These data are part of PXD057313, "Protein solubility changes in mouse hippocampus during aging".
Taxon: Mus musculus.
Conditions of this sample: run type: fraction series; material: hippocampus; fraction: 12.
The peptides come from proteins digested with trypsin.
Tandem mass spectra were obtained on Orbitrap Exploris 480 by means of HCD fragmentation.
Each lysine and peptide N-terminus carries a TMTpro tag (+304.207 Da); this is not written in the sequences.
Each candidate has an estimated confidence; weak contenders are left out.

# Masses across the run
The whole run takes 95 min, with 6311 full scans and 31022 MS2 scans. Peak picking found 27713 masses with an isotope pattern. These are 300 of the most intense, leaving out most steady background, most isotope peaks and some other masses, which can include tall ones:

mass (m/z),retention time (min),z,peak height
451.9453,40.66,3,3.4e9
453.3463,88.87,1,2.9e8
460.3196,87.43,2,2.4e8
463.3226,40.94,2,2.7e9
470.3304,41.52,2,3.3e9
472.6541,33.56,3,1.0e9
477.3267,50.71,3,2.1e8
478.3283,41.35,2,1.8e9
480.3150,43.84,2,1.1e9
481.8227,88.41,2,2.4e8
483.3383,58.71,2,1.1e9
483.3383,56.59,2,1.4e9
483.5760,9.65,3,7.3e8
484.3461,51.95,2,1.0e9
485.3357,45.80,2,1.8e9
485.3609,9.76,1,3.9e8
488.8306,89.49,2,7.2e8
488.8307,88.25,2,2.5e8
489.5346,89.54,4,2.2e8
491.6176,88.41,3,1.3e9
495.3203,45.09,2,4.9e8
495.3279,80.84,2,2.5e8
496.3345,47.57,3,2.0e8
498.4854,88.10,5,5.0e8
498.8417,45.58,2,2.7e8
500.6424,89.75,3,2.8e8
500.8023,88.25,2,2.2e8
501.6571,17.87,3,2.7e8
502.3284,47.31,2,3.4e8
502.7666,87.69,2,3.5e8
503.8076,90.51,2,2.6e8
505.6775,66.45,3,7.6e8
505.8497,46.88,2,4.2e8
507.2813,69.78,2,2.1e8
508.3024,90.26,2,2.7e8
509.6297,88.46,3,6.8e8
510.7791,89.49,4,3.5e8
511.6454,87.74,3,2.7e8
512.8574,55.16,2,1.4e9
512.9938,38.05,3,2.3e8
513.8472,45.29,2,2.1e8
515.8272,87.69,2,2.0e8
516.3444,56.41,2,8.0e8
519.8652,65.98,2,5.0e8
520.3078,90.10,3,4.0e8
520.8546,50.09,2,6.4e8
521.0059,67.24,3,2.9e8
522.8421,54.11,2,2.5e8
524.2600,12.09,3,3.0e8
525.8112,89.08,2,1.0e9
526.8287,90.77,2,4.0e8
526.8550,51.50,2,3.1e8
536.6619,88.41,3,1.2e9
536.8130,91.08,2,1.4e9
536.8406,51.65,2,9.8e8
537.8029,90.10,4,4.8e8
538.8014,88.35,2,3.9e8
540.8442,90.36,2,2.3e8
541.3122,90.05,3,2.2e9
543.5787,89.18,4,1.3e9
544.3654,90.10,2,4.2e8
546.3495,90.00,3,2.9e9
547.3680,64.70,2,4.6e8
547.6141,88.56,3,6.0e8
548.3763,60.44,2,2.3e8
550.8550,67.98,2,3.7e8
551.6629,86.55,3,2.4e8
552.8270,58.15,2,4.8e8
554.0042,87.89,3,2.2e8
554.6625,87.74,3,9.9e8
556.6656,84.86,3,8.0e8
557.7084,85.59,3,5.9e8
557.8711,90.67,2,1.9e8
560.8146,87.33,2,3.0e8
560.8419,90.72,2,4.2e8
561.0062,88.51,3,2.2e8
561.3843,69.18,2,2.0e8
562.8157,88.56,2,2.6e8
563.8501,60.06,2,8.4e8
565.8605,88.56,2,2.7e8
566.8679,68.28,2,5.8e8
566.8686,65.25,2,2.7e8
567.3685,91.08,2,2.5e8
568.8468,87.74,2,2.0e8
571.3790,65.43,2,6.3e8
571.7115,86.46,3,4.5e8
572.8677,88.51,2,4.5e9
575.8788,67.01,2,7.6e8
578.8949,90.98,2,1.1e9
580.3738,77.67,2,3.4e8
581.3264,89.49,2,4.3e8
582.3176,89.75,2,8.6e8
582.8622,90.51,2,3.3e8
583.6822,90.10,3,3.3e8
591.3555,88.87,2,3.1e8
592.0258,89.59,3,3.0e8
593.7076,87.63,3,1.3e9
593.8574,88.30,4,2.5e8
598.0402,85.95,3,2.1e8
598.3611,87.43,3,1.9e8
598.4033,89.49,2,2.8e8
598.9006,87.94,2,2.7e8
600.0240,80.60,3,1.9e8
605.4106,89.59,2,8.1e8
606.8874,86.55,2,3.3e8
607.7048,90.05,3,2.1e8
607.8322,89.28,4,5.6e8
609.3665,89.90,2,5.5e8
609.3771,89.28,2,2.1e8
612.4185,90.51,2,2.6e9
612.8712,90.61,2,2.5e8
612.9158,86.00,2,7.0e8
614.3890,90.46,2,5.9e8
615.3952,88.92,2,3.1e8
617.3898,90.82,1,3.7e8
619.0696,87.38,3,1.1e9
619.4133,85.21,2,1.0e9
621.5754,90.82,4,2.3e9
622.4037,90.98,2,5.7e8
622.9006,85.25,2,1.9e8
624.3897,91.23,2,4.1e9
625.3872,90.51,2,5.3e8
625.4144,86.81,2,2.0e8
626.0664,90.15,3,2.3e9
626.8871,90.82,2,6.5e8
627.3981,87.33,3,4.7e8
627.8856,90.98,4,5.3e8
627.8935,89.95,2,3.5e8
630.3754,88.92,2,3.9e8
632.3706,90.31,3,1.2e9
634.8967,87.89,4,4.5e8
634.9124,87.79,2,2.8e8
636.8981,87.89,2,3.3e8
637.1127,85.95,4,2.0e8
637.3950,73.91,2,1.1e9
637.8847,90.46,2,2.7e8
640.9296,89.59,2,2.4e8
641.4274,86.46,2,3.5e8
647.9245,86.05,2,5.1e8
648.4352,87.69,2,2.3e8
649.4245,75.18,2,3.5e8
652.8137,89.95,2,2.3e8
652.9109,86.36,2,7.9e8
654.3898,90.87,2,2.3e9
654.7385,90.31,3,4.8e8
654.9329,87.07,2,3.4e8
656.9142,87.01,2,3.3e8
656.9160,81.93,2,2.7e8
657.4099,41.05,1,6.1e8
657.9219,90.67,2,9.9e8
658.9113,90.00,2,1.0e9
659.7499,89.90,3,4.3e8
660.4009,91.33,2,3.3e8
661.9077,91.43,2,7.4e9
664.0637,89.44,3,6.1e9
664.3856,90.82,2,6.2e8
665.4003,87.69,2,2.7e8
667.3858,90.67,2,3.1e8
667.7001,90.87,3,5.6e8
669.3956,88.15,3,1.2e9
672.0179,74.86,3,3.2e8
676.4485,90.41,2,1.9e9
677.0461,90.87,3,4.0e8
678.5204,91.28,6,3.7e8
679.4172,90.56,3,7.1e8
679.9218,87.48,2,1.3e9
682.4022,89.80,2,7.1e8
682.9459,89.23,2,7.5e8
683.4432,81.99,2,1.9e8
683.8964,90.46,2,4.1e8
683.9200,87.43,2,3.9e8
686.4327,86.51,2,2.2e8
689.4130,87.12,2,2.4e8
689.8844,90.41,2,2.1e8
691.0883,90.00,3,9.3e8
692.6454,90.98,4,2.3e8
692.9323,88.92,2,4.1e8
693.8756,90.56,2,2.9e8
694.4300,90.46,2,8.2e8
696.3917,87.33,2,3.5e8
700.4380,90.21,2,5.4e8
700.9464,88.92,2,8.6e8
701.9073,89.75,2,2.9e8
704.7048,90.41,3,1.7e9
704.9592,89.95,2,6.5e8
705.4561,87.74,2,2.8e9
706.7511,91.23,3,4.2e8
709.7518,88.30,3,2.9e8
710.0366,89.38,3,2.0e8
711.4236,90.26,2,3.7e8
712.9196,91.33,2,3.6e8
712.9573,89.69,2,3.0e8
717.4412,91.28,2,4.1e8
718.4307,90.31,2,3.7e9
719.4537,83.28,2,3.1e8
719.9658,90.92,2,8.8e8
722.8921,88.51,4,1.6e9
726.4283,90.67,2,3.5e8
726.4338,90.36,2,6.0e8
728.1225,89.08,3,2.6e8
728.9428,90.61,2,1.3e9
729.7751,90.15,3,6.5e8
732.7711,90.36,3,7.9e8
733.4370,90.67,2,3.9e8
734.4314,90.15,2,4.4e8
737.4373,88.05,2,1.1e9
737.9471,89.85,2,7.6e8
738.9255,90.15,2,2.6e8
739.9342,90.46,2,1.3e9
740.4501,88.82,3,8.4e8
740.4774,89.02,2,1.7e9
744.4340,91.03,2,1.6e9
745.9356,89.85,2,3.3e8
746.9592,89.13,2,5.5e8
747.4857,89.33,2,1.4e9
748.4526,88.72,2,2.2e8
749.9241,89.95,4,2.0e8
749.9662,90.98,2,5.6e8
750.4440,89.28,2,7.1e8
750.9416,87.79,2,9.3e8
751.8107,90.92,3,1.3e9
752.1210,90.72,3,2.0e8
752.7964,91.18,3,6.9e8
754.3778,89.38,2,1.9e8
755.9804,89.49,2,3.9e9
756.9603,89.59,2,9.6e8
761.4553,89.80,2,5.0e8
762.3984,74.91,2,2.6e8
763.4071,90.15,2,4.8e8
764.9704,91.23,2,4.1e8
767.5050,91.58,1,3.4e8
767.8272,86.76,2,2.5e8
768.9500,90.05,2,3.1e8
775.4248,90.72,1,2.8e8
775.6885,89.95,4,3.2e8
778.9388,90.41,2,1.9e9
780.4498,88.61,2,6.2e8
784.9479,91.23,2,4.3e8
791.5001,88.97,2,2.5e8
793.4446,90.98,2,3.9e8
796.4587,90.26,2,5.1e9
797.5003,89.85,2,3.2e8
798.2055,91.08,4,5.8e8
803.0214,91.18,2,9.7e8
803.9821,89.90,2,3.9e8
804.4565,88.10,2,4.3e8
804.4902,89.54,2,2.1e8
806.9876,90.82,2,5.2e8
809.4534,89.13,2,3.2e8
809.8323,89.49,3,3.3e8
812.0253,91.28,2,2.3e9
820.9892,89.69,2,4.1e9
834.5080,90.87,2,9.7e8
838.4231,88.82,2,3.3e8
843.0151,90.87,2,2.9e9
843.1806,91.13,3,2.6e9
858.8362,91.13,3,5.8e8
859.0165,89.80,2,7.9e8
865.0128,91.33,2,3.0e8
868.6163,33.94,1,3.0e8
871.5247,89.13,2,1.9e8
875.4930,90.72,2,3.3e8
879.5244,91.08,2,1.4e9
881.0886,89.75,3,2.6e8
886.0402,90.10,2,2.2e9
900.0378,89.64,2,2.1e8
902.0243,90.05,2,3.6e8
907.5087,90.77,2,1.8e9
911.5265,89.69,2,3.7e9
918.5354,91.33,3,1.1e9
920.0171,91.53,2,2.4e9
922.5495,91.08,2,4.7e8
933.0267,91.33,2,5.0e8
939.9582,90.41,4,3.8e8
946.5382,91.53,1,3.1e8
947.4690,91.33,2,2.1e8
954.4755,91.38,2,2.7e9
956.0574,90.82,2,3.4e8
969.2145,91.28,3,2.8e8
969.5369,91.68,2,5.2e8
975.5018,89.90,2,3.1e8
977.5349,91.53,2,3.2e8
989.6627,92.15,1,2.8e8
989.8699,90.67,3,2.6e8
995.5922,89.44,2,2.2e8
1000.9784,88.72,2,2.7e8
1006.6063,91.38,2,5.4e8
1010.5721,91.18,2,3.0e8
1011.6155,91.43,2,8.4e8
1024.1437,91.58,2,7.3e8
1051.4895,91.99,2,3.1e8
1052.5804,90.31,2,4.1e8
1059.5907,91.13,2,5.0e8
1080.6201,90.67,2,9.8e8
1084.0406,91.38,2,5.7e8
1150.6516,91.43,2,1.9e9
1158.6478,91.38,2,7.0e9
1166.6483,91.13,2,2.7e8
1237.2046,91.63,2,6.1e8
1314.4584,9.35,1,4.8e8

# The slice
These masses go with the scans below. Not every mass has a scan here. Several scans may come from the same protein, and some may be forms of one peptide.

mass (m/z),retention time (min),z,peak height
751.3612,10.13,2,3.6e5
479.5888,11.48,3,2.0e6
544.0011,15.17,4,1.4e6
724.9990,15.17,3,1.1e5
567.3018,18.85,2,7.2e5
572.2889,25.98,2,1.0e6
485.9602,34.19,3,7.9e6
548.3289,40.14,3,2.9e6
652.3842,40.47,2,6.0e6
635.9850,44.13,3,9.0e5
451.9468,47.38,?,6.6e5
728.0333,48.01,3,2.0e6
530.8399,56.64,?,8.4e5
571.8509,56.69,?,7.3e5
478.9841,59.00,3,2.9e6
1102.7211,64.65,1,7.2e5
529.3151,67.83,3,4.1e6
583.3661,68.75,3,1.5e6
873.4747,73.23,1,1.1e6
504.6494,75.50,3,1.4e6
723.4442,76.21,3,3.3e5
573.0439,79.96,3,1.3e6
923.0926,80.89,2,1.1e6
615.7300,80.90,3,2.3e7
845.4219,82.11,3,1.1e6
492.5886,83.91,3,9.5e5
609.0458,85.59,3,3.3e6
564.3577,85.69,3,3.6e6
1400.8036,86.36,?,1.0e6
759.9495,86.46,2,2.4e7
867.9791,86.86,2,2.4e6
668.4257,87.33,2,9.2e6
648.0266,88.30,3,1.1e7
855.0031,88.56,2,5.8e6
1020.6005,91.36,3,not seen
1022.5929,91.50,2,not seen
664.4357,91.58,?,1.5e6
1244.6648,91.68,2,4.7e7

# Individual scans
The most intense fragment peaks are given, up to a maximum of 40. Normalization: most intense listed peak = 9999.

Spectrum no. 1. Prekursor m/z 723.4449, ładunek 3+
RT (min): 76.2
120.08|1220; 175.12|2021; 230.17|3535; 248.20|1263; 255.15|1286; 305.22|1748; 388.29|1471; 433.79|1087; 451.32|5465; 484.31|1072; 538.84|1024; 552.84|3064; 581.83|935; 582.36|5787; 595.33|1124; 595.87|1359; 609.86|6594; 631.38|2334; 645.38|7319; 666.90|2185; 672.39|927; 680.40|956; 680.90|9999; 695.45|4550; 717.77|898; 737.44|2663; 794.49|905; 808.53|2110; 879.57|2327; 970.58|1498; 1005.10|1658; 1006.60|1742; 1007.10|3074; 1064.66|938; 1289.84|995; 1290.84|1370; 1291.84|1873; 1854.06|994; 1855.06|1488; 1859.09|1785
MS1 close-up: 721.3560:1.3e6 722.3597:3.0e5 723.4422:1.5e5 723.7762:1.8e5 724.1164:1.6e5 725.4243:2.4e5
Suggested sequence: KETHNAAIIMK
Conf.: very high
What each peak is:
* 305.22 = tag ion
* 433.79 = b2(2+)
* 451.32 = y1
* 484.31 = b3(2+)
* 552.84 = b4(2+)
* 582.36 = y2
* 609.86 = b5(2+)
* 645.38 = b6(2+)
* 672.39 = b7-17(2+)
* 680.90 = b7(2+)
* 695.45 = y3
* 717.77 = p-17(3+)
* 737.44 = b8(2+)
* 808.53 = y4
* 879.57 = y5
* 1064.66 = y7

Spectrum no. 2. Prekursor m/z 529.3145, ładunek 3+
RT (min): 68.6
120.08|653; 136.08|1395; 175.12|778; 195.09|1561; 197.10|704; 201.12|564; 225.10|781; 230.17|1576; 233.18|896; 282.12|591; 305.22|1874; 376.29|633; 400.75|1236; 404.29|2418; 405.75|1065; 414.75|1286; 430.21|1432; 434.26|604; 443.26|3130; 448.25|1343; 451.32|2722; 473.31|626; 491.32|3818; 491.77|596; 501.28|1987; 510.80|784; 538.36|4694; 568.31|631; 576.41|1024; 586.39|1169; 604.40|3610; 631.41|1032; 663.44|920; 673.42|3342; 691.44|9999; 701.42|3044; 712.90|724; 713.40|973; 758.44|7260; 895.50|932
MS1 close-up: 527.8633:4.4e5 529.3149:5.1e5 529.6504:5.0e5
Suggested sequence: VSLSHGYSK
Conf.: very high
What each peak is:
* 136.08 = Imm-Y
* 195.09 = internal-HG
* 197.10 = internal-SH-28
* 201.12 = internal-SL
* 225.10 = internal-SH
* 282.12 = internal-SHG
* 305.22 = tag ion
* 376.29 = a1
* 404.29 = b1
* 405.75 = b5-18(2+)
* 414.75 = b5(2+)
* 434.26 = b6-18(2+)
* 443.26 = b6(2+)
* 448.25 = y5(2+)
* 451.32 = y1
* 473.31 = b2-18
* 491.32 = b2
* 491.77 = y6(2+)
* 538.36 = y2
* 568.31 = b8(2+)
* 576.41 = a3
* 586.39 = b3-18
* 604.40 = b3
* 663.44 = a4
* 673.42 = b4-18
* 691.44 = b4
* 701.42 = y3
* 758.44 = y4
* 895.50 = y5

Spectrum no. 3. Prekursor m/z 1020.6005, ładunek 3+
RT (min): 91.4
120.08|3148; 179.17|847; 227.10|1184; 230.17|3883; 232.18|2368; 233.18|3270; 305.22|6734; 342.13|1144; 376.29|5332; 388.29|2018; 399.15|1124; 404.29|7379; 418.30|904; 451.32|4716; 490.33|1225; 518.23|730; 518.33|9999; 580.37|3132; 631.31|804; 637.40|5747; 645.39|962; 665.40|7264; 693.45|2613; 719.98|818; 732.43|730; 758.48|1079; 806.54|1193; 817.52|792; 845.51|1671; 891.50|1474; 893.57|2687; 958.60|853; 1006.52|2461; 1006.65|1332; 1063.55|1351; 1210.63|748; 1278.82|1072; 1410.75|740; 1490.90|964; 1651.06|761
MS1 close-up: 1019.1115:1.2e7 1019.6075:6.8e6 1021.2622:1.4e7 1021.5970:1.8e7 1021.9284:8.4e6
Suggested sequence: VNFPENGFLSPDKLSLLEK
Conf.: very high
What each peak is:
* 120.08 = Imm-F
* 227.10 = internal-PE
* 305.22 = tag ion
* 376.29 = a1
* 404.29 = b1
* 451.32 = y1
* 490.33 = a2
* 518.33 = b2
* 580.37 = y2
* 637.40 = a3
* 645.39 = internal-PDK
* 665.40 = b3
* 693.45 = y3
* 719.98 = y7(2+)
* 758.48 = internal-PDKL
* 806.54 = y4
* 845.51 = internal-PDKLS
* 891.50 = b5
* 893.57 = y5
* 958.60 = internal-PDKLSL
* 1006.65 = y6

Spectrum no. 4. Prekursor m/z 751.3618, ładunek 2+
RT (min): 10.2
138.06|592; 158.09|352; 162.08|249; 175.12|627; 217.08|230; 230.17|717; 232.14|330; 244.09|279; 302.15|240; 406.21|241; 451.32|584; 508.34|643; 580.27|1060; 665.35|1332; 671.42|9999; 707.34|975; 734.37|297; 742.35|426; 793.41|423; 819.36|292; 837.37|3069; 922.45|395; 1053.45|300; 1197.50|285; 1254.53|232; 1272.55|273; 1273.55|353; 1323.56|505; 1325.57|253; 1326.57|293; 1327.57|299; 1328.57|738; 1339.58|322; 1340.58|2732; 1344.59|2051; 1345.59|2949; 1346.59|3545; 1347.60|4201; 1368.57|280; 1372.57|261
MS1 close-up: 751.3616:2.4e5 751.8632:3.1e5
Suggested sequence: GSTDQESSSSGR
Conf.: very high
What each peak is:
* 158.09 = y1-17
* 175.12 = y1
* 232.14 = y2
* 302.15 = y3-17
* 406.21 = y4
* 580.27 = y6
* 665.35 = b4
* 742.35 = p-18(2+)
* 793.41 = b5
* 819.36 = y8-18
* 837.37 = y8
* 922.45 = b6
* 1053.45 = y10

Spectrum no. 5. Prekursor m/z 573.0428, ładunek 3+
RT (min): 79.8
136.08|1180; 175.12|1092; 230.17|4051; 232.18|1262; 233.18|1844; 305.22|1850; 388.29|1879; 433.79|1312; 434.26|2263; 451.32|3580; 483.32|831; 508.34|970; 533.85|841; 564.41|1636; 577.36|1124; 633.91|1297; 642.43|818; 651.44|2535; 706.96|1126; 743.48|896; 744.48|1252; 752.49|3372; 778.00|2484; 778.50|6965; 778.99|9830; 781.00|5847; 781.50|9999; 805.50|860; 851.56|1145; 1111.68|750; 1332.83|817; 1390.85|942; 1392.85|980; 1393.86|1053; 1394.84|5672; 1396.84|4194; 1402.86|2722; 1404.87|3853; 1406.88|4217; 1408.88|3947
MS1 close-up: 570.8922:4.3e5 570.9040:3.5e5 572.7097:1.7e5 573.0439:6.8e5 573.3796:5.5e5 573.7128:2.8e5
Suggested sequence: EKVTSLK
Conf.: very high
What each peak is:
* 305.22 = tag ion
* 433.79 = b2(2+)
* 434.26 = b1
* 451.32 = y1
* 483.32 = b3(2+)
* 533.85 = b4(2+)
* 564.41 = y2
* 577.36 = b5(2+)
* 633.91 = b6(2+)
* 642.43 = y6(2+)
* 651.44 = y3
* 752.49 = y4
* 851.56 = y5

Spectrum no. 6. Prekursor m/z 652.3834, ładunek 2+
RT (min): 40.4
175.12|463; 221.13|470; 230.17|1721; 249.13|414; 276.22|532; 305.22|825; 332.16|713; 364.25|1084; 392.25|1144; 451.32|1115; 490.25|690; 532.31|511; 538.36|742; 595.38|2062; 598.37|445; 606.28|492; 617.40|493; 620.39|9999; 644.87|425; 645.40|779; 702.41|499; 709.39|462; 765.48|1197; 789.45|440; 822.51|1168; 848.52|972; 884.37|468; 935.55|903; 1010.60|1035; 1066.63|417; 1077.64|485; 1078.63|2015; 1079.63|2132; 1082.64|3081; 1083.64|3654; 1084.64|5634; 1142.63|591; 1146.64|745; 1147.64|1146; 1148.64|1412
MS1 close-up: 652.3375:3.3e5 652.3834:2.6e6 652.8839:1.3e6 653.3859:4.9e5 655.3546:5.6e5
Suggested sequence: SPGYGSK
Conf.: low
What each peak is:
* 305.22 = tag ion
* 364.25 = a1
* 392.25 = b1
* 451.32 = y1
* 538.36 = y2
* 595.38 = y3
* 709.39 = b4

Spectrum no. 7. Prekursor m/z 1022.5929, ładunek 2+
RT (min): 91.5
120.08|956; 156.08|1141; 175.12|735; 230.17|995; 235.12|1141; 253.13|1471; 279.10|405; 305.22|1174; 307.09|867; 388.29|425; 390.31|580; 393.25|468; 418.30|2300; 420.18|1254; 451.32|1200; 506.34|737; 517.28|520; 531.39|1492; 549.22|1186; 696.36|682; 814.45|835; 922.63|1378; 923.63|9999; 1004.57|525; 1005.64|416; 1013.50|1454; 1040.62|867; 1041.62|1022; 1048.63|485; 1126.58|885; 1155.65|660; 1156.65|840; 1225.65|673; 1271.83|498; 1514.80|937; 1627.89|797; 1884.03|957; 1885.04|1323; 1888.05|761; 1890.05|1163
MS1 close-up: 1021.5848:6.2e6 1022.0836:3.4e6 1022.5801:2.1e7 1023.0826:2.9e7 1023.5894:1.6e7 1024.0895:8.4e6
Suggested sequence: LIGSVDDLLPSLPASSR
Conf.: high
What each peak is:
* 175.12 = y1
* 305.22 = tag ion
* 390.31 = a1
* 418.30 = b1
* 517.28 = y5
* 531.39 = b2
* 814.45 = y8
* 1004.57 = b7
* 1040.62 = y10
* 1041.62 = y10 isotope
* 1155.65 = y11
* 1156.65 = y11 isotope

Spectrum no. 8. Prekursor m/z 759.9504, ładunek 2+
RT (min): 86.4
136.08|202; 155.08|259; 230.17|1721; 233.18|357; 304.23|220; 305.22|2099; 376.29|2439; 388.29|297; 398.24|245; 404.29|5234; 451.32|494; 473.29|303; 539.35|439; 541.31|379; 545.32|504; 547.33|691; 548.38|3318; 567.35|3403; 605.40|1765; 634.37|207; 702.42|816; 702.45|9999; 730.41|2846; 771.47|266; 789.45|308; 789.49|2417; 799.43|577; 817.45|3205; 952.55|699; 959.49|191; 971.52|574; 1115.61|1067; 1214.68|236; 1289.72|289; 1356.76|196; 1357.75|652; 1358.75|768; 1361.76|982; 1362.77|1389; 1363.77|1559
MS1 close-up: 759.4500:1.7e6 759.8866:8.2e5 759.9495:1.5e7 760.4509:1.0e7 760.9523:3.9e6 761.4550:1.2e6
Suggested sequence: VYYSPGPK
Conf.: very high
What each peak is:
* 136.08 = Imm-Y
* 155.08 = internal-PG
* 305.22 = tag ion
* 376.29 = a1
* 404.29 = b1
* 451.32 = y1
* 539.35 = a2
* 548.38 = y2
* 567.35 = b2
* 605.40 = y3
* 702.42 = a3
* 702.45 = y4
* 730.41 = b3
* 771.47 = y5-18
* 789.45 = a4
* 789.49 = y5
* 799.43 = b4-18
* 817.45 = b4
* 952.55 = y6
* 971.52 = b6
* 1115.61 = y7

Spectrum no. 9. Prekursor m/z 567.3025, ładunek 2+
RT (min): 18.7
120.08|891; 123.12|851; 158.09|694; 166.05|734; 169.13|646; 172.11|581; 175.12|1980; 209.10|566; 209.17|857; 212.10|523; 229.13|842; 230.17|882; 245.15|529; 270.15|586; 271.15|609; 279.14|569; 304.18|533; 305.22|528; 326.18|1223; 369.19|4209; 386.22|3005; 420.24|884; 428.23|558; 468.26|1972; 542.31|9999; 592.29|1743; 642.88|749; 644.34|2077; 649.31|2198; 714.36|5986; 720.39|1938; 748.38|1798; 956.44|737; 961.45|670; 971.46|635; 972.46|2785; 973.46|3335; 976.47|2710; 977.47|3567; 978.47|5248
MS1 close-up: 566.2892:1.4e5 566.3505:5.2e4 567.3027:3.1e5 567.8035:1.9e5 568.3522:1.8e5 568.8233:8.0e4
Suggested sequence: DGDGVPGGR
Conf.: moderate
What each peak is:
* 158.09 = y1-17
* 175.12 = y1
* 212.10 = internal-PGG
* 305.22 = tag ion
* 369.19 = y4-17
* 386.22 = y4
* 420.24 = b1
* 468.26 = y5-17
* 542.31 = y6
* 592.29 = b3
* 649.31 = b4
* 714.36 = y8
* 720.39 = a5
* 748.38 = b5

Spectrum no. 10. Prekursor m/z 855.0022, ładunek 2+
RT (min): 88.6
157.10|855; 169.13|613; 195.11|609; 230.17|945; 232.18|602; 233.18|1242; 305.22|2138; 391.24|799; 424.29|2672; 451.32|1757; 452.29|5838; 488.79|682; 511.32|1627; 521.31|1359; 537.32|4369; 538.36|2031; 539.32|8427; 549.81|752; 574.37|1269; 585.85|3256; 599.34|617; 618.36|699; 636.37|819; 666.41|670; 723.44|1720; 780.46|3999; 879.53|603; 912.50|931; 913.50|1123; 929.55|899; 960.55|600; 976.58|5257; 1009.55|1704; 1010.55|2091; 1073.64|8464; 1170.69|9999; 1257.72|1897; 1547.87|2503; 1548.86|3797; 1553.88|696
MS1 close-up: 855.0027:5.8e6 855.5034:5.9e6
Suggested sequence: FSPPPVGGQSK
Conf.: very high
What each peak is:
* 157.10 = internal-VG
* 195.11 = internal-PP
* 305.22 = tag ion
* 391.24 = internal-PPPV
* 424.29 = a1
* 451.32 = y1
* 452.29 = b1
* 488.79 = y7(2+)
* 511.32 = a2
* 521.31 = b2-18
* 537.32 = y8(2+)
* 538.36 = y2
* 539.32 = b2
* 585.85 = y9(2+)
* 618.36 = b3-18
* 636.37 = b3
* 666.41 = y3
* 723.44 = y4
* 780.46 = y5
* 879.53 = y6
* 929.55 = b6
* 976.58 = y7
* 1073.64 = y8
* 1170.69 = y9
* 1257.72 = y10

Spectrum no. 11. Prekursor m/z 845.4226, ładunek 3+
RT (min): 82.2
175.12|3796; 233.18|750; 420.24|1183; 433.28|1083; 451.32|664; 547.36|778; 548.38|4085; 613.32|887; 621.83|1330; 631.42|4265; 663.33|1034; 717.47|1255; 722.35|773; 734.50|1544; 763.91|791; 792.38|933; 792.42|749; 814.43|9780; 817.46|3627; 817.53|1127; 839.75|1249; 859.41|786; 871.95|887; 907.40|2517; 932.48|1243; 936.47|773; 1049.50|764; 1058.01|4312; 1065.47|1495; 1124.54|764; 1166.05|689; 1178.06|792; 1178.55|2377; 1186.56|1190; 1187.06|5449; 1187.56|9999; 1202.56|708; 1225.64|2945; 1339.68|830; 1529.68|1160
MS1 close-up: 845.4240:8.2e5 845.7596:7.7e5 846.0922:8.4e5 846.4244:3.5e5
Suggested sequence: DNEEDTGLNPGRDSVTNQIR
Conf.: very high
What each peak is:
* 175.12 = y1
* 420.24 = b1
* 613.32 = y11-17(2+)
* 621.83 = y11(2+)
* 663.33 = b3
* 763.91 = y14(2+)
* 792.38 = b4
* 814.43 = y15(2+)
* 817.46 = y7
* 839.75 = p-17(3+)
* 859.41 = b13(2+)
* 871.95 = y16(2+)
* 907.40 = b5
* 932.48 = y8
* 936.47 = y17(2+)
* 1049.50 = y19-17(2+)
* 1058.01 = y19(2+)
* 1065.47 = b7
* 1178.55 = b8
* 1225.64 = y11-17
* 1339.68 = y12-17

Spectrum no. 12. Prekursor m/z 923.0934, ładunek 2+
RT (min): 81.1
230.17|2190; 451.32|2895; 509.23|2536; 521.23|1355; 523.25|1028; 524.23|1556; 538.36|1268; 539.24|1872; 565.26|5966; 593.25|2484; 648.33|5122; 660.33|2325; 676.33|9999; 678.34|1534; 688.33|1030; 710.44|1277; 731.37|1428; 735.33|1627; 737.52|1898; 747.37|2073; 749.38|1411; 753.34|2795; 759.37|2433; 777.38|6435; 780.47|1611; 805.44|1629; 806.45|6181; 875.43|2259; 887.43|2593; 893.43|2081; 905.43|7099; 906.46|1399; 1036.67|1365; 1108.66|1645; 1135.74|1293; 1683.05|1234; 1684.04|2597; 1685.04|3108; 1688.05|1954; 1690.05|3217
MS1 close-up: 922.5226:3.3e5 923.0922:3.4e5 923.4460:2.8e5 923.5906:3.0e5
Suggested sequence: KGELVTASK
Conf.: high
What each peak is:
* 451.32 = y1
* 538.36 = y2
* 710.44 = y4
* 737.52 = b1
* 1036.67 = b4
* 1108.66 = y8
* 1135.74 = b5

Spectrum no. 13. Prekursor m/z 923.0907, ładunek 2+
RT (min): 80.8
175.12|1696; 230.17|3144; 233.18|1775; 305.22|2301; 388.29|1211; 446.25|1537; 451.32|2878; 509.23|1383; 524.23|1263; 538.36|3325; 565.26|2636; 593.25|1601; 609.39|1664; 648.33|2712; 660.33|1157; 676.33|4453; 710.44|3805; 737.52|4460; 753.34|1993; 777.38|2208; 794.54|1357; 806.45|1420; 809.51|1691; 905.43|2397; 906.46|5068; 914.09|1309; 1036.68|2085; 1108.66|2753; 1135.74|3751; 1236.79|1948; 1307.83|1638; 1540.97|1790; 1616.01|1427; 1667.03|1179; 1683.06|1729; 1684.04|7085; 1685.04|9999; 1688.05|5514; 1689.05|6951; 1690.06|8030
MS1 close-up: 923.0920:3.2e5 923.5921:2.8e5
Same precursor as scan 12 and at about the same time. Recurring here: scan 12's b1, b4, b5, y1, y2, y4 and y8.
Suggested sequence: KGELVTASK
Conf.: very high
What each peak is:
* 305.22 = tag ion
* 451.32 = y1
* 538.36 = y2
* 609.39 = y3
* 710.44 = y4
* 737.52 = b1
* 794.54 = b2
* 809.51 = y5
* 914.09 = p-18(2+)
* 1036.68 = b4
* 1108.66 = y8
* 1135.74 = b5
* 1236.79 = b6
* 1307.83 = b7

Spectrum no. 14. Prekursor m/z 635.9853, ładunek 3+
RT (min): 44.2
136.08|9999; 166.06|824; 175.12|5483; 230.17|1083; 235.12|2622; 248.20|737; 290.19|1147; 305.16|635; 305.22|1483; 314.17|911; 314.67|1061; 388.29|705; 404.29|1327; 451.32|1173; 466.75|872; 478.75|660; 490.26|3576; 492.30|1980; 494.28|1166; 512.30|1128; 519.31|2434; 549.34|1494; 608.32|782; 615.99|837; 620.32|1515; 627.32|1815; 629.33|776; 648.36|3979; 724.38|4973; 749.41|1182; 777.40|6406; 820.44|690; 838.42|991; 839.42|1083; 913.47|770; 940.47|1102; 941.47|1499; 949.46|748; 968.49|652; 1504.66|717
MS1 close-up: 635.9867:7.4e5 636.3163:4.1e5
Suggested sequence: VDEEYQNPHTVDR
Conf.: very high
What each peak is:
* 136.08 = Imm-Y
* 175.12 = y1
* 235.12 = internal-PH
* 305.16 = y5-18(2+)
* 305.22 = tag ion
* 314.17 = y5(2+)
* 404.29 = b1
* 490.26 = y4
* 519.31 = b2
* 627.32 = y5
* 648.36 = b3
* 724.38 = y6
* 749.41 = a4
* 777.40 = b4
* 838.42 = y7
* 940.47 = b5

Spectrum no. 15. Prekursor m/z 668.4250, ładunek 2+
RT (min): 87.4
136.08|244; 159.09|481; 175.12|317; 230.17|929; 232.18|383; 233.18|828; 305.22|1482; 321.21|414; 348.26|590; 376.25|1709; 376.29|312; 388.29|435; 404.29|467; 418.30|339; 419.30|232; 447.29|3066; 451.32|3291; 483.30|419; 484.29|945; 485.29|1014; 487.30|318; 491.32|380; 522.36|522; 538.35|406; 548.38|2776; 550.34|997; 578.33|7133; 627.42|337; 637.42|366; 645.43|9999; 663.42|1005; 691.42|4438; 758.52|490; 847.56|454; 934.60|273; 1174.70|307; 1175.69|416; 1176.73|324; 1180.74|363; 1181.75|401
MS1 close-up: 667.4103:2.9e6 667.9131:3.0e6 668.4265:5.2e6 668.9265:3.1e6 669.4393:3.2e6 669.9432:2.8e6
Suggested sequence: AAMIPPK
Conf.: very high
What each peak is:
* 305.22 = tag ion
* 348.26 = a1
* 376.25 = b1
* 419.30 = a2
* 447.29 = b2
* 451.32 = y1
* 548.38 = y2
* 550.34 = a3
* 578.33 = b3
* 627.42 = y3-18
* 645.43 = y3
* 663.42 = a4
* 691.42 = b4
* 758.52 = y4

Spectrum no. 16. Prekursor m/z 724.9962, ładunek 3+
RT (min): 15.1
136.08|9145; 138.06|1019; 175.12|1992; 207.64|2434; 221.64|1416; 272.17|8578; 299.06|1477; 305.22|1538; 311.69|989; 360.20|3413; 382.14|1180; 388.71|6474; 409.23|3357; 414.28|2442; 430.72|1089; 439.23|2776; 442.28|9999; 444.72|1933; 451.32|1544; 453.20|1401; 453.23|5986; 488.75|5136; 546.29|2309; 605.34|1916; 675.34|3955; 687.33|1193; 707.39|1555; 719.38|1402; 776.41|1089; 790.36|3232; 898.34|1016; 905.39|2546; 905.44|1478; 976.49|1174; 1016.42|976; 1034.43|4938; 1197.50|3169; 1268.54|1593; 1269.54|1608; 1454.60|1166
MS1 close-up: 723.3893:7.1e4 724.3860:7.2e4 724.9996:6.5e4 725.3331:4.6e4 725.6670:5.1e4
Suggested sequence: HYNGEAYEDDEHHPR
Conf.: very high
What each peak is:
* 136.08 = Imm-Y
* 175.12 = y1
* 221.64 = b1(2+)
* 272.17 = y2
* 305.22 = tag ion
* 360.20 = b3(2+)
* 382.14 = internal-DEH
* 388.71 = b4(2+)
* 409.23 = y3
* 414.28 = a1
* 442.28 = b1
* 444.72 = b5-17(2+)
* 453.20 = y7(2+)
* 453.23 = b5(2+)
* 488.75 = b6(2+)
* 546.29 = y4
* 605.34 = b2
* 675.34 = y5
* 719.38 = b3
* 776.41 = b4
* 790.36 = y6
* 905.39 = y7
* 905.44 = b5
* 976.49 = b6
* 1016.42 = y8-18
* 1034.43 = y8
* 1197.50 = y9
* 1268.54 = y10
* 1269.54 = y10 isotope
* 1454.60 = y12

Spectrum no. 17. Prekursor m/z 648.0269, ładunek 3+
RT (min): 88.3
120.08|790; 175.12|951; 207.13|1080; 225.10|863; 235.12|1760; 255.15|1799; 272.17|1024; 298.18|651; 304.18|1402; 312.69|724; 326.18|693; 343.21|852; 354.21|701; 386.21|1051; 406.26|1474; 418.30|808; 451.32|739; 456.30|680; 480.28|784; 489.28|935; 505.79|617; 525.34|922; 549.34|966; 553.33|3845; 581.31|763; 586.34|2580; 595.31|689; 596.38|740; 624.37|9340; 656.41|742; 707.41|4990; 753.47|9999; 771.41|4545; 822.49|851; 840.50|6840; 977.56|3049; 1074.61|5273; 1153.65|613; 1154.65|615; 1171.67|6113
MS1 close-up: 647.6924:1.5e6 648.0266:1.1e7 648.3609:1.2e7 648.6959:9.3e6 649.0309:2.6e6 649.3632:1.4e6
Suggested sequence: TFAM(+15.99)PPHSPSLIAPR
Conf.: very high
What each peak is:
* 120.08 = Imm-F
* 175.12 = y1
* 207.13 = internal-PH-28
* 225.10 = internal-HS
* 235.12 = internal-PH
* 255.15 = y2-17
* 272.17 = y2
* 298.18 = internal-PSL
* 326.18 = y3-17
* 343.21 = y3
* 406.26 = b1
* 456.30 = y4
* 480.28 = y9-18(2+)
* 489.28 = y9(2+)
* 525.34 = a2
* 553.33 = b2
* 586.34 = y11(2+)
* 595.31 = b8(2+)
* 596.38 = a3
* 624.37 = b3
* 656.41 = y6
* 707.41 = b4-64
* 753.47 = y7
* 771.41 = b4
* 822.49 = y8-18
* 840.50 = y8
* 977.56 = y9
* 1074.61 = y10
* 1153.65 = y11-18
* 1154.65 = y11-18 isotope
* 1171.67 = y11

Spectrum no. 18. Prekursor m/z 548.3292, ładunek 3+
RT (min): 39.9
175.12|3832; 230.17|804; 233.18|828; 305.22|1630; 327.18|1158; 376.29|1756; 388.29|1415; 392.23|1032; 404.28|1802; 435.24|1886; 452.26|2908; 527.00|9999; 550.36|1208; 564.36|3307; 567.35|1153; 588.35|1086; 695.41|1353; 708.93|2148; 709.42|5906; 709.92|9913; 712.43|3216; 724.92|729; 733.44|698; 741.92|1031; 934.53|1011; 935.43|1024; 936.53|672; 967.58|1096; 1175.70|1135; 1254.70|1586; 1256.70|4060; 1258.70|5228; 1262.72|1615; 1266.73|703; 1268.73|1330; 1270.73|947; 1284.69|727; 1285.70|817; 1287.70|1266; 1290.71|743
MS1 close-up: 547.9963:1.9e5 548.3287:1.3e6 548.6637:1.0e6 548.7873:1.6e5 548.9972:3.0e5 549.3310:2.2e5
Suggested sequence: VYQKPPM(+15.99)R
Conf.: very high
What each peak is:
* 175.12 = y1
* 305.22 = tag ion
* 376.29 = a1
* 404.28 = b1
* 452.26 = y4-64
* 527.00 = p-64(3+)
* 564.36 = b4(2+)
* 567.35 = b2
* 695.41 = b3
* 1175.70 = y7-64

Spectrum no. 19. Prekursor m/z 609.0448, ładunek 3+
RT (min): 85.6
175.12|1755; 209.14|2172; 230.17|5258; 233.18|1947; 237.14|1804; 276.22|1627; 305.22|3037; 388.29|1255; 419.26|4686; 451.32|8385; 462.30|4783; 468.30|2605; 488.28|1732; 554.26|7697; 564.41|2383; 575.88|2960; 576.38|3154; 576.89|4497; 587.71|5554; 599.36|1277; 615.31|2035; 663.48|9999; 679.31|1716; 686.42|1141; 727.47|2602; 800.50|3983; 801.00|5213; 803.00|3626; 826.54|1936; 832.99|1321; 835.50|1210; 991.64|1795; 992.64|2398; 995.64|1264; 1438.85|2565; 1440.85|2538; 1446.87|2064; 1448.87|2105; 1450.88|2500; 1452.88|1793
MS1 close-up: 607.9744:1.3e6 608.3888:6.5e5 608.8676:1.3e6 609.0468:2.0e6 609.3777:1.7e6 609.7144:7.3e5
Suggested sequence: M(+15.99)KDVYLK
Conf.: high
What each peak is:
* 305.22 = tag ion
* 451.32 = y1
* 564.41 = y2
* 587.71 = p-64(3+)
* 727.47 = y3
* 826.54 = y4

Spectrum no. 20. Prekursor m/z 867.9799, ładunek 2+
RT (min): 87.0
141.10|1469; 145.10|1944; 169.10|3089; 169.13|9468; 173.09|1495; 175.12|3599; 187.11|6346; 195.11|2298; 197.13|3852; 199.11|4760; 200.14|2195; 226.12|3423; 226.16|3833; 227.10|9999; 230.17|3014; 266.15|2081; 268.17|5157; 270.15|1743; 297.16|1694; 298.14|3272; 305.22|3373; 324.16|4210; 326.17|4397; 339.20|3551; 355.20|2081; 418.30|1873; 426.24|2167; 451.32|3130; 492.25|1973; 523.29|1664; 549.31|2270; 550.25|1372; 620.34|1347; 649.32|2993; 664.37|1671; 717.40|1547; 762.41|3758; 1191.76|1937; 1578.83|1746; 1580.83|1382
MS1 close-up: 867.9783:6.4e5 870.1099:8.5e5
Suggested sequence: LMQSSQSMSK
Conf.: low
What each peak is:
* 305.22 = tag ion
* 418.30 = b1
* 451.32 = y1

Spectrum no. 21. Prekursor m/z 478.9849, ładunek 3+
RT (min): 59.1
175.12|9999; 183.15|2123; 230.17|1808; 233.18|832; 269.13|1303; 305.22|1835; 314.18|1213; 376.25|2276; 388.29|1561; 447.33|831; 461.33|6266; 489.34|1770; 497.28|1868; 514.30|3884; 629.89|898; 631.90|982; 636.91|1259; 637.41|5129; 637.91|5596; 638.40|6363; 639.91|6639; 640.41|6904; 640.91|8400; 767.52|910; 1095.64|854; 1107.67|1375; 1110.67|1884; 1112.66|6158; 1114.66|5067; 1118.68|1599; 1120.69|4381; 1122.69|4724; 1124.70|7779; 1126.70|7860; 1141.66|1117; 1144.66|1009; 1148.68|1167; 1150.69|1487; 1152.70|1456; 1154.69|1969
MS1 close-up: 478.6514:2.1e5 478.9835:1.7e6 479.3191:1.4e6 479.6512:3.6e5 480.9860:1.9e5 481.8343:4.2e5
Suggested sequence: ALKPIER
Conf.: high
What each peak is:
* 175.12 = y1
* 305.22 = tag ion
* 376.25 = b1
* 461.33 = b3(2+)
* 489.34 = b2
* 497.28 = y4-17
* 514.30 = y4

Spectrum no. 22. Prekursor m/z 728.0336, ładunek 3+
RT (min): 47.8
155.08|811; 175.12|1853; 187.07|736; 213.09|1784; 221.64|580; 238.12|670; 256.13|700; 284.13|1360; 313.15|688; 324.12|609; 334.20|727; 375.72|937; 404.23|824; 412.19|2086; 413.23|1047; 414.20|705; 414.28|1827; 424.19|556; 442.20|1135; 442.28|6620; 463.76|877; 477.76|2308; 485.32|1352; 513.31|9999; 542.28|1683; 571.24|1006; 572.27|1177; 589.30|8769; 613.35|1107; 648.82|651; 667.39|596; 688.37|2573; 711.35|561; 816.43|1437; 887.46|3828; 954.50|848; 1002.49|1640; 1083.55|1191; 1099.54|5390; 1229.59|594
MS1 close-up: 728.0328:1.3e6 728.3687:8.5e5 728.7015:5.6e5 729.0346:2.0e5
Suggested sequence: HAPGTGEEPDAQVPTSER
Conf.: very high
What each peak is:
* 155.08 = internal-PG
* 175.12 = y1
* 187.07 = internal-GE
* 213.09 = internal-PD
* 221.64 = b1(2+)
* 238.12 = internal-PGT-18
* 256.13 = internal-PGT
* 284.13 = internal-PDA
* 313.15 = internal-PGTG
* 334.20 = b4(2+)
* 375.72 = b5-18(2+)
* 404.23 = b6-18(2+)
* 412.19 = internal-PDAQ
* 413.23 = b6(2+)
* 414.20 = internal-DAQV
* 414.28 = a1
* 442.20 = internal-PGTGE
* 442.28 = b1
* 477.76 = b7(2+)
* 485.32 = a2
* 513.31 = b2
* 542.28 = b8(2+)
* 571.24 = internal-PGTGEE
* 572.27 = y5-17
* 589.30 = y5
* 667.39 = b4
* 688.37 = y6
* 816.43 = y7
* 887.46 = y8
* 954.50 = b7
* 1002.49 = y9
* 1083.55 = b8
* 1099.54 = y10

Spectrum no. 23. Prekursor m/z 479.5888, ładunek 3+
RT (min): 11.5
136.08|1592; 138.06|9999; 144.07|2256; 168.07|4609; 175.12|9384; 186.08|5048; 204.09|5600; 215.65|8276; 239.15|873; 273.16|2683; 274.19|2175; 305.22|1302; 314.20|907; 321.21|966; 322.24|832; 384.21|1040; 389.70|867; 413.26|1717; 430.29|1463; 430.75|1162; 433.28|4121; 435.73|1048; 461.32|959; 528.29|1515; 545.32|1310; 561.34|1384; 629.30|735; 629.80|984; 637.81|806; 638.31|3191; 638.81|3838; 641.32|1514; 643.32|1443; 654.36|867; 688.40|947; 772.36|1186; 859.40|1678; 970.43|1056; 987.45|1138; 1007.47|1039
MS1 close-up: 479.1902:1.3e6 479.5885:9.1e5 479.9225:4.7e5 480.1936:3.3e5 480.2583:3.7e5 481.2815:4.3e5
Suggested sequence: QQSEDDVRR
Conf.: very high
What each peak is:
* 175.12 = y1
* 215.65 = y3(2+)
* 273.16 = y4(2+)
* 305.22 = tag ion
* 314.20 = y2-17
* 413.26 = y3-17
* 430.29 = y3
* 433.28 = b1
* 528.29 = y4-17
* 545.32 = y4
* 561.34 = b2
* 643.32 = y5-17
* 772.36 = y6-17
* 859.40 = y7-17
* 987.45 = y8-17
* 1007.47 = b6

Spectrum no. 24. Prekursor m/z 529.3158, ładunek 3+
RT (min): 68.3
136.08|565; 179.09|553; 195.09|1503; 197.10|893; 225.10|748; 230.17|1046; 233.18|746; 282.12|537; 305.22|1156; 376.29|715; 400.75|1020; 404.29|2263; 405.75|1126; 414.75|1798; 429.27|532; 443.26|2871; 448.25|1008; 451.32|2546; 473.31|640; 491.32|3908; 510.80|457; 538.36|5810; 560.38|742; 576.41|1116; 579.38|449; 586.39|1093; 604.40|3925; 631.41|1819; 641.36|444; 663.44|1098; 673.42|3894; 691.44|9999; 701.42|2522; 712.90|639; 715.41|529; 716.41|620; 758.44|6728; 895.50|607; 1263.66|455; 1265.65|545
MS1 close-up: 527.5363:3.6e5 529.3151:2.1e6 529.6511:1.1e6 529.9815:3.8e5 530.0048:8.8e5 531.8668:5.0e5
The same precursor as scan 2 and at about the same time. Recurring here: scan 2's b5(2+), b6(2+), y1, y2, y3, y4, y5 and y5(2+).
Suggested sequence: VSLSHGYSK
Conf.: very high
What each peak is:
* 136.08 = Imm-Y
* 195.09 = internal-HG
* 197.10 = internal-SH-28
* 225.10 = internal-SH
* 282.12 = internal-SHG
* 305.22 = tag ion
* 376.29 = a1
* 404.29 = b1
* 405.75 = b5-18(2+)
* 414.75 = b5(2+)
* 443.26 = b6(2+)
* 448.25 = y5(2+)
* 451.32 = y1
* 473.31 = b2-18
* 491.32 = b2
* 538.36 = y2
* 576.41 = a3
* 586.39 = b3-18
* 604.40 = b3
* 663.44 = a4
* 673.42 = b4-18
* 691.44 = b4
* 701.42 = y3
* 758.44 = y4
* 895.50 = y5

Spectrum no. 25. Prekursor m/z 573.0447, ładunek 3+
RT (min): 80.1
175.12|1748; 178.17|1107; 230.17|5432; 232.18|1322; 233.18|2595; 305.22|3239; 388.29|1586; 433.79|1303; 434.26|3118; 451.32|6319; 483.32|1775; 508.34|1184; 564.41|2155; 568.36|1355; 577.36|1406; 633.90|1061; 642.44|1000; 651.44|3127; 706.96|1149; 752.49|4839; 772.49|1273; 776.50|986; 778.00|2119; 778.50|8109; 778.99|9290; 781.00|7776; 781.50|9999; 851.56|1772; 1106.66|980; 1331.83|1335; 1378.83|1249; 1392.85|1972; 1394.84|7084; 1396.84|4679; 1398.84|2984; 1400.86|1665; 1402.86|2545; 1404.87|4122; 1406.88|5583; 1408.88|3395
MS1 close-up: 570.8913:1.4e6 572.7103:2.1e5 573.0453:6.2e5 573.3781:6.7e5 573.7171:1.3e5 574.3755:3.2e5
Same precursor as scan 5 and at about the same time. Shared peaks include scan 5's b5(2+), b6(2+), y1, y2, y3, y4, y5 and y6(2+).
Suggested sequence: EKVTSLK
Conf.: very high
What each peak is:
* 305.22 = tag ion
* 433.79 = b2(2+)
* 434.26 = b1
* 451.32 = y1
* 483.32 = b3(2+)
* 564.41 = y2
* 568.36 = b5-18(2+)
* 577.36 = b5(2+)
* 633.90 = b6(2+)
* 642.44 = y6(2+)
* 651.44 = y3
* 752.49 = y4
* 851.56 = y5

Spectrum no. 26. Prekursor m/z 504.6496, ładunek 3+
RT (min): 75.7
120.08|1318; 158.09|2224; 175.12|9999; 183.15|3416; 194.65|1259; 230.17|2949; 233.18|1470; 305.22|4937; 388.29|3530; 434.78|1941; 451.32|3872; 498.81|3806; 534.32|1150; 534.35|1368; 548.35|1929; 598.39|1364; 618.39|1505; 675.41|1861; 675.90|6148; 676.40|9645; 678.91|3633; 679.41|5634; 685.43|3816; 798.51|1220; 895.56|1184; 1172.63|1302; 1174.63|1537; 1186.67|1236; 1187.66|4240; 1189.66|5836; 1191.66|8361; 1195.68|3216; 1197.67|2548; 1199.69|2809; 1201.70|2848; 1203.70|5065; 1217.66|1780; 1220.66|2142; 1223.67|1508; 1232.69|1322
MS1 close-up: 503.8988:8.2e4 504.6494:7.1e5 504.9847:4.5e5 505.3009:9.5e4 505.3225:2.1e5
Suggested sequence: MKQVLER
Conf.: moderate
What each peak is:
* 158.09 = y1-17
* 175.12 = y1
* 305.22 = tag ion
* 434.78 = b2(2+)
* 498.81 = b3(2+)
* 548.35 = b4(2+)

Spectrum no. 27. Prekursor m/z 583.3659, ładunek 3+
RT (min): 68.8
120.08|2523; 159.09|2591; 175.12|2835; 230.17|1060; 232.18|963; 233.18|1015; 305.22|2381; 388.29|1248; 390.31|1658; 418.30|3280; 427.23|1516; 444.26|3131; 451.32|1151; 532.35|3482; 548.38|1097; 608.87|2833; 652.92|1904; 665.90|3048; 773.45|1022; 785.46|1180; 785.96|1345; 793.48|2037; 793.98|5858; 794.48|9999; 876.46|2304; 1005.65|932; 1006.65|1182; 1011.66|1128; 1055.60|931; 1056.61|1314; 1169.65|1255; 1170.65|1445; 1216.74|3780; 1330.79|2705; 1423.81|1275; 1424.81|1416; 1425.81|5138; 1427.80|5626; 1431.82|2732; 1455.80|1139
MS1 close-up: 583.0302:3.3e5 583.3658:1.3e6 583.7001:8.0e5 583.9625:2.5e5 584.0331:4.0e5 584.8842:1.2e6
Suggested sequence: INPSGVKPTAR
Conf.: very high
What each peak is:
* 175.12 = y1
* 305.22 = tag ion
* 390.31 = a1
* 418.30 = b1
* 427.23 = y4-17
* 444.26 = y4
* 532.35 = b2
* 608.87 = y9(2+)
* 652.92 = b7(2+)
* 665.90 = y10(2+)
* 773.45 = b5
* 1216.74 = y9
* 1330.79 = y10

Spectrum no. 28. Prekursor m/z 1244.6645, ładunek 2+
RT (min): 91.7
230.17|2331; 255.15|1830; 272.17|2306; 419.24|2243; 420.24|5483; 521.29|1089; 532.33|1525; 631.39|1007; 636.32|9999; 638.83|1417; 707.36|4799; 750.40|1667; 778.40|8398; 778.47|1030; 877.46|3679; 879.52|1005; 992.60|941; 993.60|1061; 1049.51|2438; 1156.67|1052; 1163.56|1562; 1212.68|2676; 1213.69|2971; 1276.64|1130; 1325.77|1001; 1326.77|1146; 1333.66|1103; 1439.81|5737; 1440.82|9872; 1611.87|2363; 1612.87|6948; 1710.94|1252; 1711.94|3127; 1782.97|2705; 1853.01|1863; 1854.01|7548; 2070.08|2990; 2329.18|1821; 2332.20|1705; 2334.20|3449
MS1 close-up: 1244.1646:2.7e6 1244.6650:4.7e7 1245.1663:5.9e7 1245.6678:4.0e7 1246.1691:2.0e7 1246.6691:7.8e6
Suggested sequence: DTDAAVGDNIGYITFVLFPR
Conf.: very high
What each peak is:
* 255.15 = y2-17
* 272.17 = y2
* 419.24 = y3
* 420.24 = b1
* 521.29 = b2
* 532.33 = y4
* 631.39 = y5
* 636.32 = b3
* 707.36 = b4
* 750.40 = a5
* 778.40 = b5
* 778.47 = y6
* 877.46 = b6
* 879.52 = y7
* 992.60 = y8
* 993.60 = y8 isotope
* 1049.51 = b8
* 1163.56 = b9
* 1212.68 = y10
* 1213.69 = y10 isotope
* 1276.64 = b10
* 1325.77 = y11
* 1326.77 = y11 isotope
* 1333.66 = b11
* 1439.81 = y12
* 1440.82 = y12 isotope
* 1611.87 = y14
* 1710.94 = y15
* 1853.01 = y17
* 2070.08 = b17

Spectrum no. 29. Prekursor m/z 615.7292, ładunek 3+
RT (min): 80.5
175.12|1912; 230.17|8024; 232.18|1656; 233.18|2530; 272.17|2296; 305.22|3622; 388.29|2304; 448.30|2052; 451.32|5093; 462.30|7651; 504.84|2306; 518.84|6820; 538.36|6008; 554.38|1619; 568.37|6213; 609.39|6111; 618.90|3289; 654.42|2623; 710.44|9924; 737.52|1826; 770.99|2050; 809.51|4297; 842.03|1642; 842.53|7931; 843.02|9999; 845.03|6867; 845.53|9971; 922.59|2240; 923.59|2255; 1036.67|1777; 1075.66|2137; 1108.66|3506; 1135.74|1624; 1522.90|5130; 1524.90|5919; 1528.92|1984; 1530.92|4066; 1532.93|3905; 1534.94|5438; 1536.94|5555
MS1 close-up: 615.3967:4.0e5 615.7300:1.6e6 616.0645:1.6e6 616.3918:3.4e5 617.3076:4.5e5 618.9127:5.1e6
The same neutral mass as scan 13, at another charge and at about the same time. Shared peaks include that scan's b4, b5, y1, y2, y3, y4, y5 and y8.
Suggested sequence: KGELVTASK
Conf.: very high
What each peak is:
* 305.22 = tag ion
* 451.32 = y1
* 462.30 = b3(2+)
* 518.84 = b4(2+)
* 538.36 = y2
* 568.37 = b5(2+)
* 609.39 = y3
* 618.90 = b6(2+)
* 654.42 = b7(2+)
* 710.44 = y4
* 737.52 = b1
* 809.51 = y5
* 922.59 = y6
* 923.59 = b3
* 1036.67 = b4
* 1108.66 = y8
* 1135.74 = b5

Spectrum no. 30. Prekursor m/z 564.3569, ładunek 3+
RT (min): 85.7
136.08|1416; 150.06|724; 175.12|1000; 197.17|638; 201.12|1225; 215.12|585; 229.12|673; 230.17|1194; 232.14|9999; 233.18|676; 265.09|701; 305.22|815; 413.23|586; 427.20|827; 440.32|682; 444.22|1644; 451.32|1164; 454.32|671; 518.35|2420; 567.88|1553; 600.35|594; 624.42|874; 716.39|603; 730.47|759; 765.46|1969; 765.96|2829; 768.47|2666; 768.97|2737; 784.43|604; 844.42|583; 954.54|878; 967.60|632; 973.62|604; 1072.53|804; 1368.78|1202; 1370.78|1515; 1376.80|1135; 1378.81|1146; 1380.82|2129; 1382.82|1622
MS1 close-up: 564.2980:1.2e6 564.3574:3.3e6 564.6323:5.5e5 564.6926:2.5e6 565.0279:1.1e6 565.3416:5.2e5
Suggested sequence: KGIQVLPDGR
Conf.: very high
What each peak is:
* 175.12 = y1
* 215.12 = y2-17
* 232.14 = y2
* 305.22 = tag ion
* 427.20 = y4-17
* 444.22 = y4
* 454.32 = b3(2+)
* 518.35 = b4(2+)
* 567.88 = b5(2+)
* 624.42 = b6(2+)
* 730.47 = b8(2+)
* 784.43 = y7
* 954.54 = y9

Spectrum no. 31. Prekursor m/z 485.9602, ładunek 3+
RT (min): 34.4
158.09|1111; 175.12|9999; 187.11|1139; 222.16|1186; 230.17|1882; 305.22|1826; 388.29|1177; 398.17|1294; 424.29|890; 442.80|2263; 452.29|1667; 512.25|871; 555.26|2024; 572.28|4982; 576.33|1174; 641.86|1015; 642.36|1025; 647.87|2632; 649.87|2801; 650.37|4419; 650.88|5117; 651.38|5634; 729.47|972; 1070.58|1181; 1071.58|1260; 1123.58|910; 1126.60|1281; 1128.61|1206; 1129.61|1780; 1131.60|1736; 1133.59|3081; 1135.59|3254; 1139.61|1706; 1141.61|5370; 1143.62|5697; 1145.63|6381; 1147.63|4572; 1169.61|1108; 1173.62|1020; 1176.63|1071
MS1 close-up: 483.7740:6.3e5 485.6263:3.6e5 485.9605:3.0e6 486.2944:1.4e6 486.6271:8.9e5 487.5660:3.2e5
Suggested sequence: FKPGQDR
Conf.: high
What each peak is:
* 158.09 = y1-17
* 175.12 = y1
* 305.22 = tag ion
* 398.17 = internal-PGQD
* 424.29 = a1
* 442.80 = b2(2+)
* 452.29 = b1
* 555.26 = y5-17
* 572.28 = y5

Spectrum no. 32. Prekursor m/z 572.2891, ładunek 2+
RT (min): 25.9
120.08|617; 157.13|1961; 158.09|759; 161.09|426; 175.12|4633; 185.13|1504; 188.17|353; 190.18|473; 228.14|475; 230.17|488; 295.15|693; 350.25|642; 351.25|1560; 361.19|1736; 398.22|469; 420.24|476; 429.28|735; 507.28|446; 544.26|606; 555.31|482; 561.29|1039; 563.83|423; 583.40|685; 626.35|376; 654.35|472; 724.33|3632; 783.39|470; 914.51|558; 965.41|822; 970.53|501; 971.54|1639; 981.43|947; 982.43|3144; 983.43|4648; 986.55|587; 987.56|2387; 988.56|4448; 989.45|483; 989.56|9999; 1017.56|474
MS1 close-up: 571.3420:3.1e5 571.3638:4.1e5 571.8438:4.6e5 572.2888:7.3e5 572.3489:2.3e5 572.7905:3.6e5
Suggested sequence: DSFEGER
Conf.: high
What each peak is:
* 120.08 = Imm-F
* 158.09 = y1-17
* 175.12 = y1
* 361.19 = y3
* 420.24 = b1
* 507.28 = b2
* 626.35 = a3
* 654.35 = b3
* 724.33 = y6
* 783.39 = b4

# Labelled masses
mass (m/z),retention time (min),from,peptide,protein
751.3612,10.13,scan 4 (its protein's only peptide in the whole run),GSTDQESSSSGR,Aplp1 (rests on one peptide)
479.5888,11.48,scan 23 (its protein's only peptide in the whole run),QQSEDDVRR,Celf4 (rests on one peptide)
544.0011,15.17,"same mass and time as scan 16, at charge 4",HYNGEAYEDDEHHPR,Dnaja1
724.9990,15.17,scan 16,HYNGEAYEDDEHHPR,Dnaja1
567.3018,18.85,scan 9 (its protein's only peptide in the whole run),DGDGVPGGR (uncertain),"Arhgef1, if the peptide is right (rests on one peptide)"
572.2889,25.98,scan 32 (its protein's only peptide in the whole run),DSFEGER,Lzts2 (rests on one peptide)
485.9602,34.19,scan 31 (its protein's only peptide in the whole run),FKPGQDR,Gnpda2 (rests on one peptide)
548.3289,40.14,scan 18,VYQKPPM(+15.99)R,Ctnnd2
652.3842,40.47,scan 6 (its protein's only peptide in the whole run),SPGYGSK (only a guess),"Znf768, if the peptide is right (rests on one peptide)"
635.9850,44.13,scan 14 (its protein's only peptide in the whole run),VDEEYQNPHTVDR,Phka1 (rests on one peptide)
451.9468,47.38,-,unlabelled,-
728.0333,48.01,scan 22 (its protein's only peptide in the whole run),HAPGTGEEPDAQVPTSER,Islr2 (rests on one peptide)
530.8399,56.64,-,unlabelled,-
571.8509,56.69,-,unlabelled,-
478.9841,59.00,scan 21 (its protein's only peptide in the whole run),ALKPIER,Ncoa7 (rests on one peptide)
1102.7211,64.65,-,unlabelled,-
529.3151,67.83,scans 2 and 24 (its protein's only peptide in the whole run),VSLSHGYSK,Reps2 (rests on one peptide)
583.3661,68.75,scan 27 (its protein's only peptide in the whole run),INPSGVKPTAR,Klhdc4 (rests on one peptide)
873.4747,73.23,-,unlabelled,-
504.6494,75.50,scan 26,MKQVLER (uncertain),"Ptk2b, if the peptide is right"
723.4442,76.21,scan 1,KETHNAAIIMK,Gmfb
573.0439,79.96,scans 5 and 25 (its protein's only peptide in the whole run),EKVTSLK,Nf1 (rests on one peptide)
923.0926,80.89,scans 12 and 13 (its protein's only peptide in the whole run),KGELVTASK,Add1 (rests on one peptide)
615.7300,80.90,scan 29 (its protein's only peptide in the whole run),KGELVTASK,Add1 (rests on one peptide)
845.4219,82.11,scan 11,DNEEDTGLNPGRDSVTNQIR,Ptprz1
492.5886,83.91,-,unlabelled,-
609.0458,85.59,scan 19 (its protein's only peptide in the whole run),M(+15.99)KDVYLK,Fnbp1 (rests on one peptide)
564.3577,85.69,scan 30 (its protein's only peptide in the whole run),KGIQVLPDGR,Cnot2 (rests on one peptide)
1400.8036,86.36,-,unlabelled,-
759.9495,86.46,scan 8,VYYSPGPK,Sco1
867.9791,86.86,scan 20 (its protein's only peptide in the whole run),LMQSSQSMSK (uncertain),"Atrn, if the peptide is right (rests on one peptide)"
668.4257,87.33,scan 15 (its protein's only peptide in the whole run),AAMIPPK,Peak1 (rests on one peptide)
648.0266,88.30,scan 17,TFAM(+15.99)PPHSPSLIAPR,Icam5
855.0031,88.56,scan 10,FSPPPVGGQSK,Tanc2
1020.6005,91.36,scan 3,VNFPENGFLSPDKLSLLEK,Dnaja1
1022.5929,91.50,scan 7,LIGSVDDLLPSLPASSR,Ptk2b
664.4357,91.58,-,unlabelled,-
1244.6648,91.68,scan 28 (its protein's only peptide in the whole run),DTDAAVGDNIGYITFVLFPR,Arpc2 (rests on one peptide)

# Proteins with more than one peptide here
- Scans 3 and 16: 2 peptides of DnaJ homolog subfamily A member 1 (Dnaja1, P63037). These scans cover residues 326-344 and 375-389 of its 397 residues.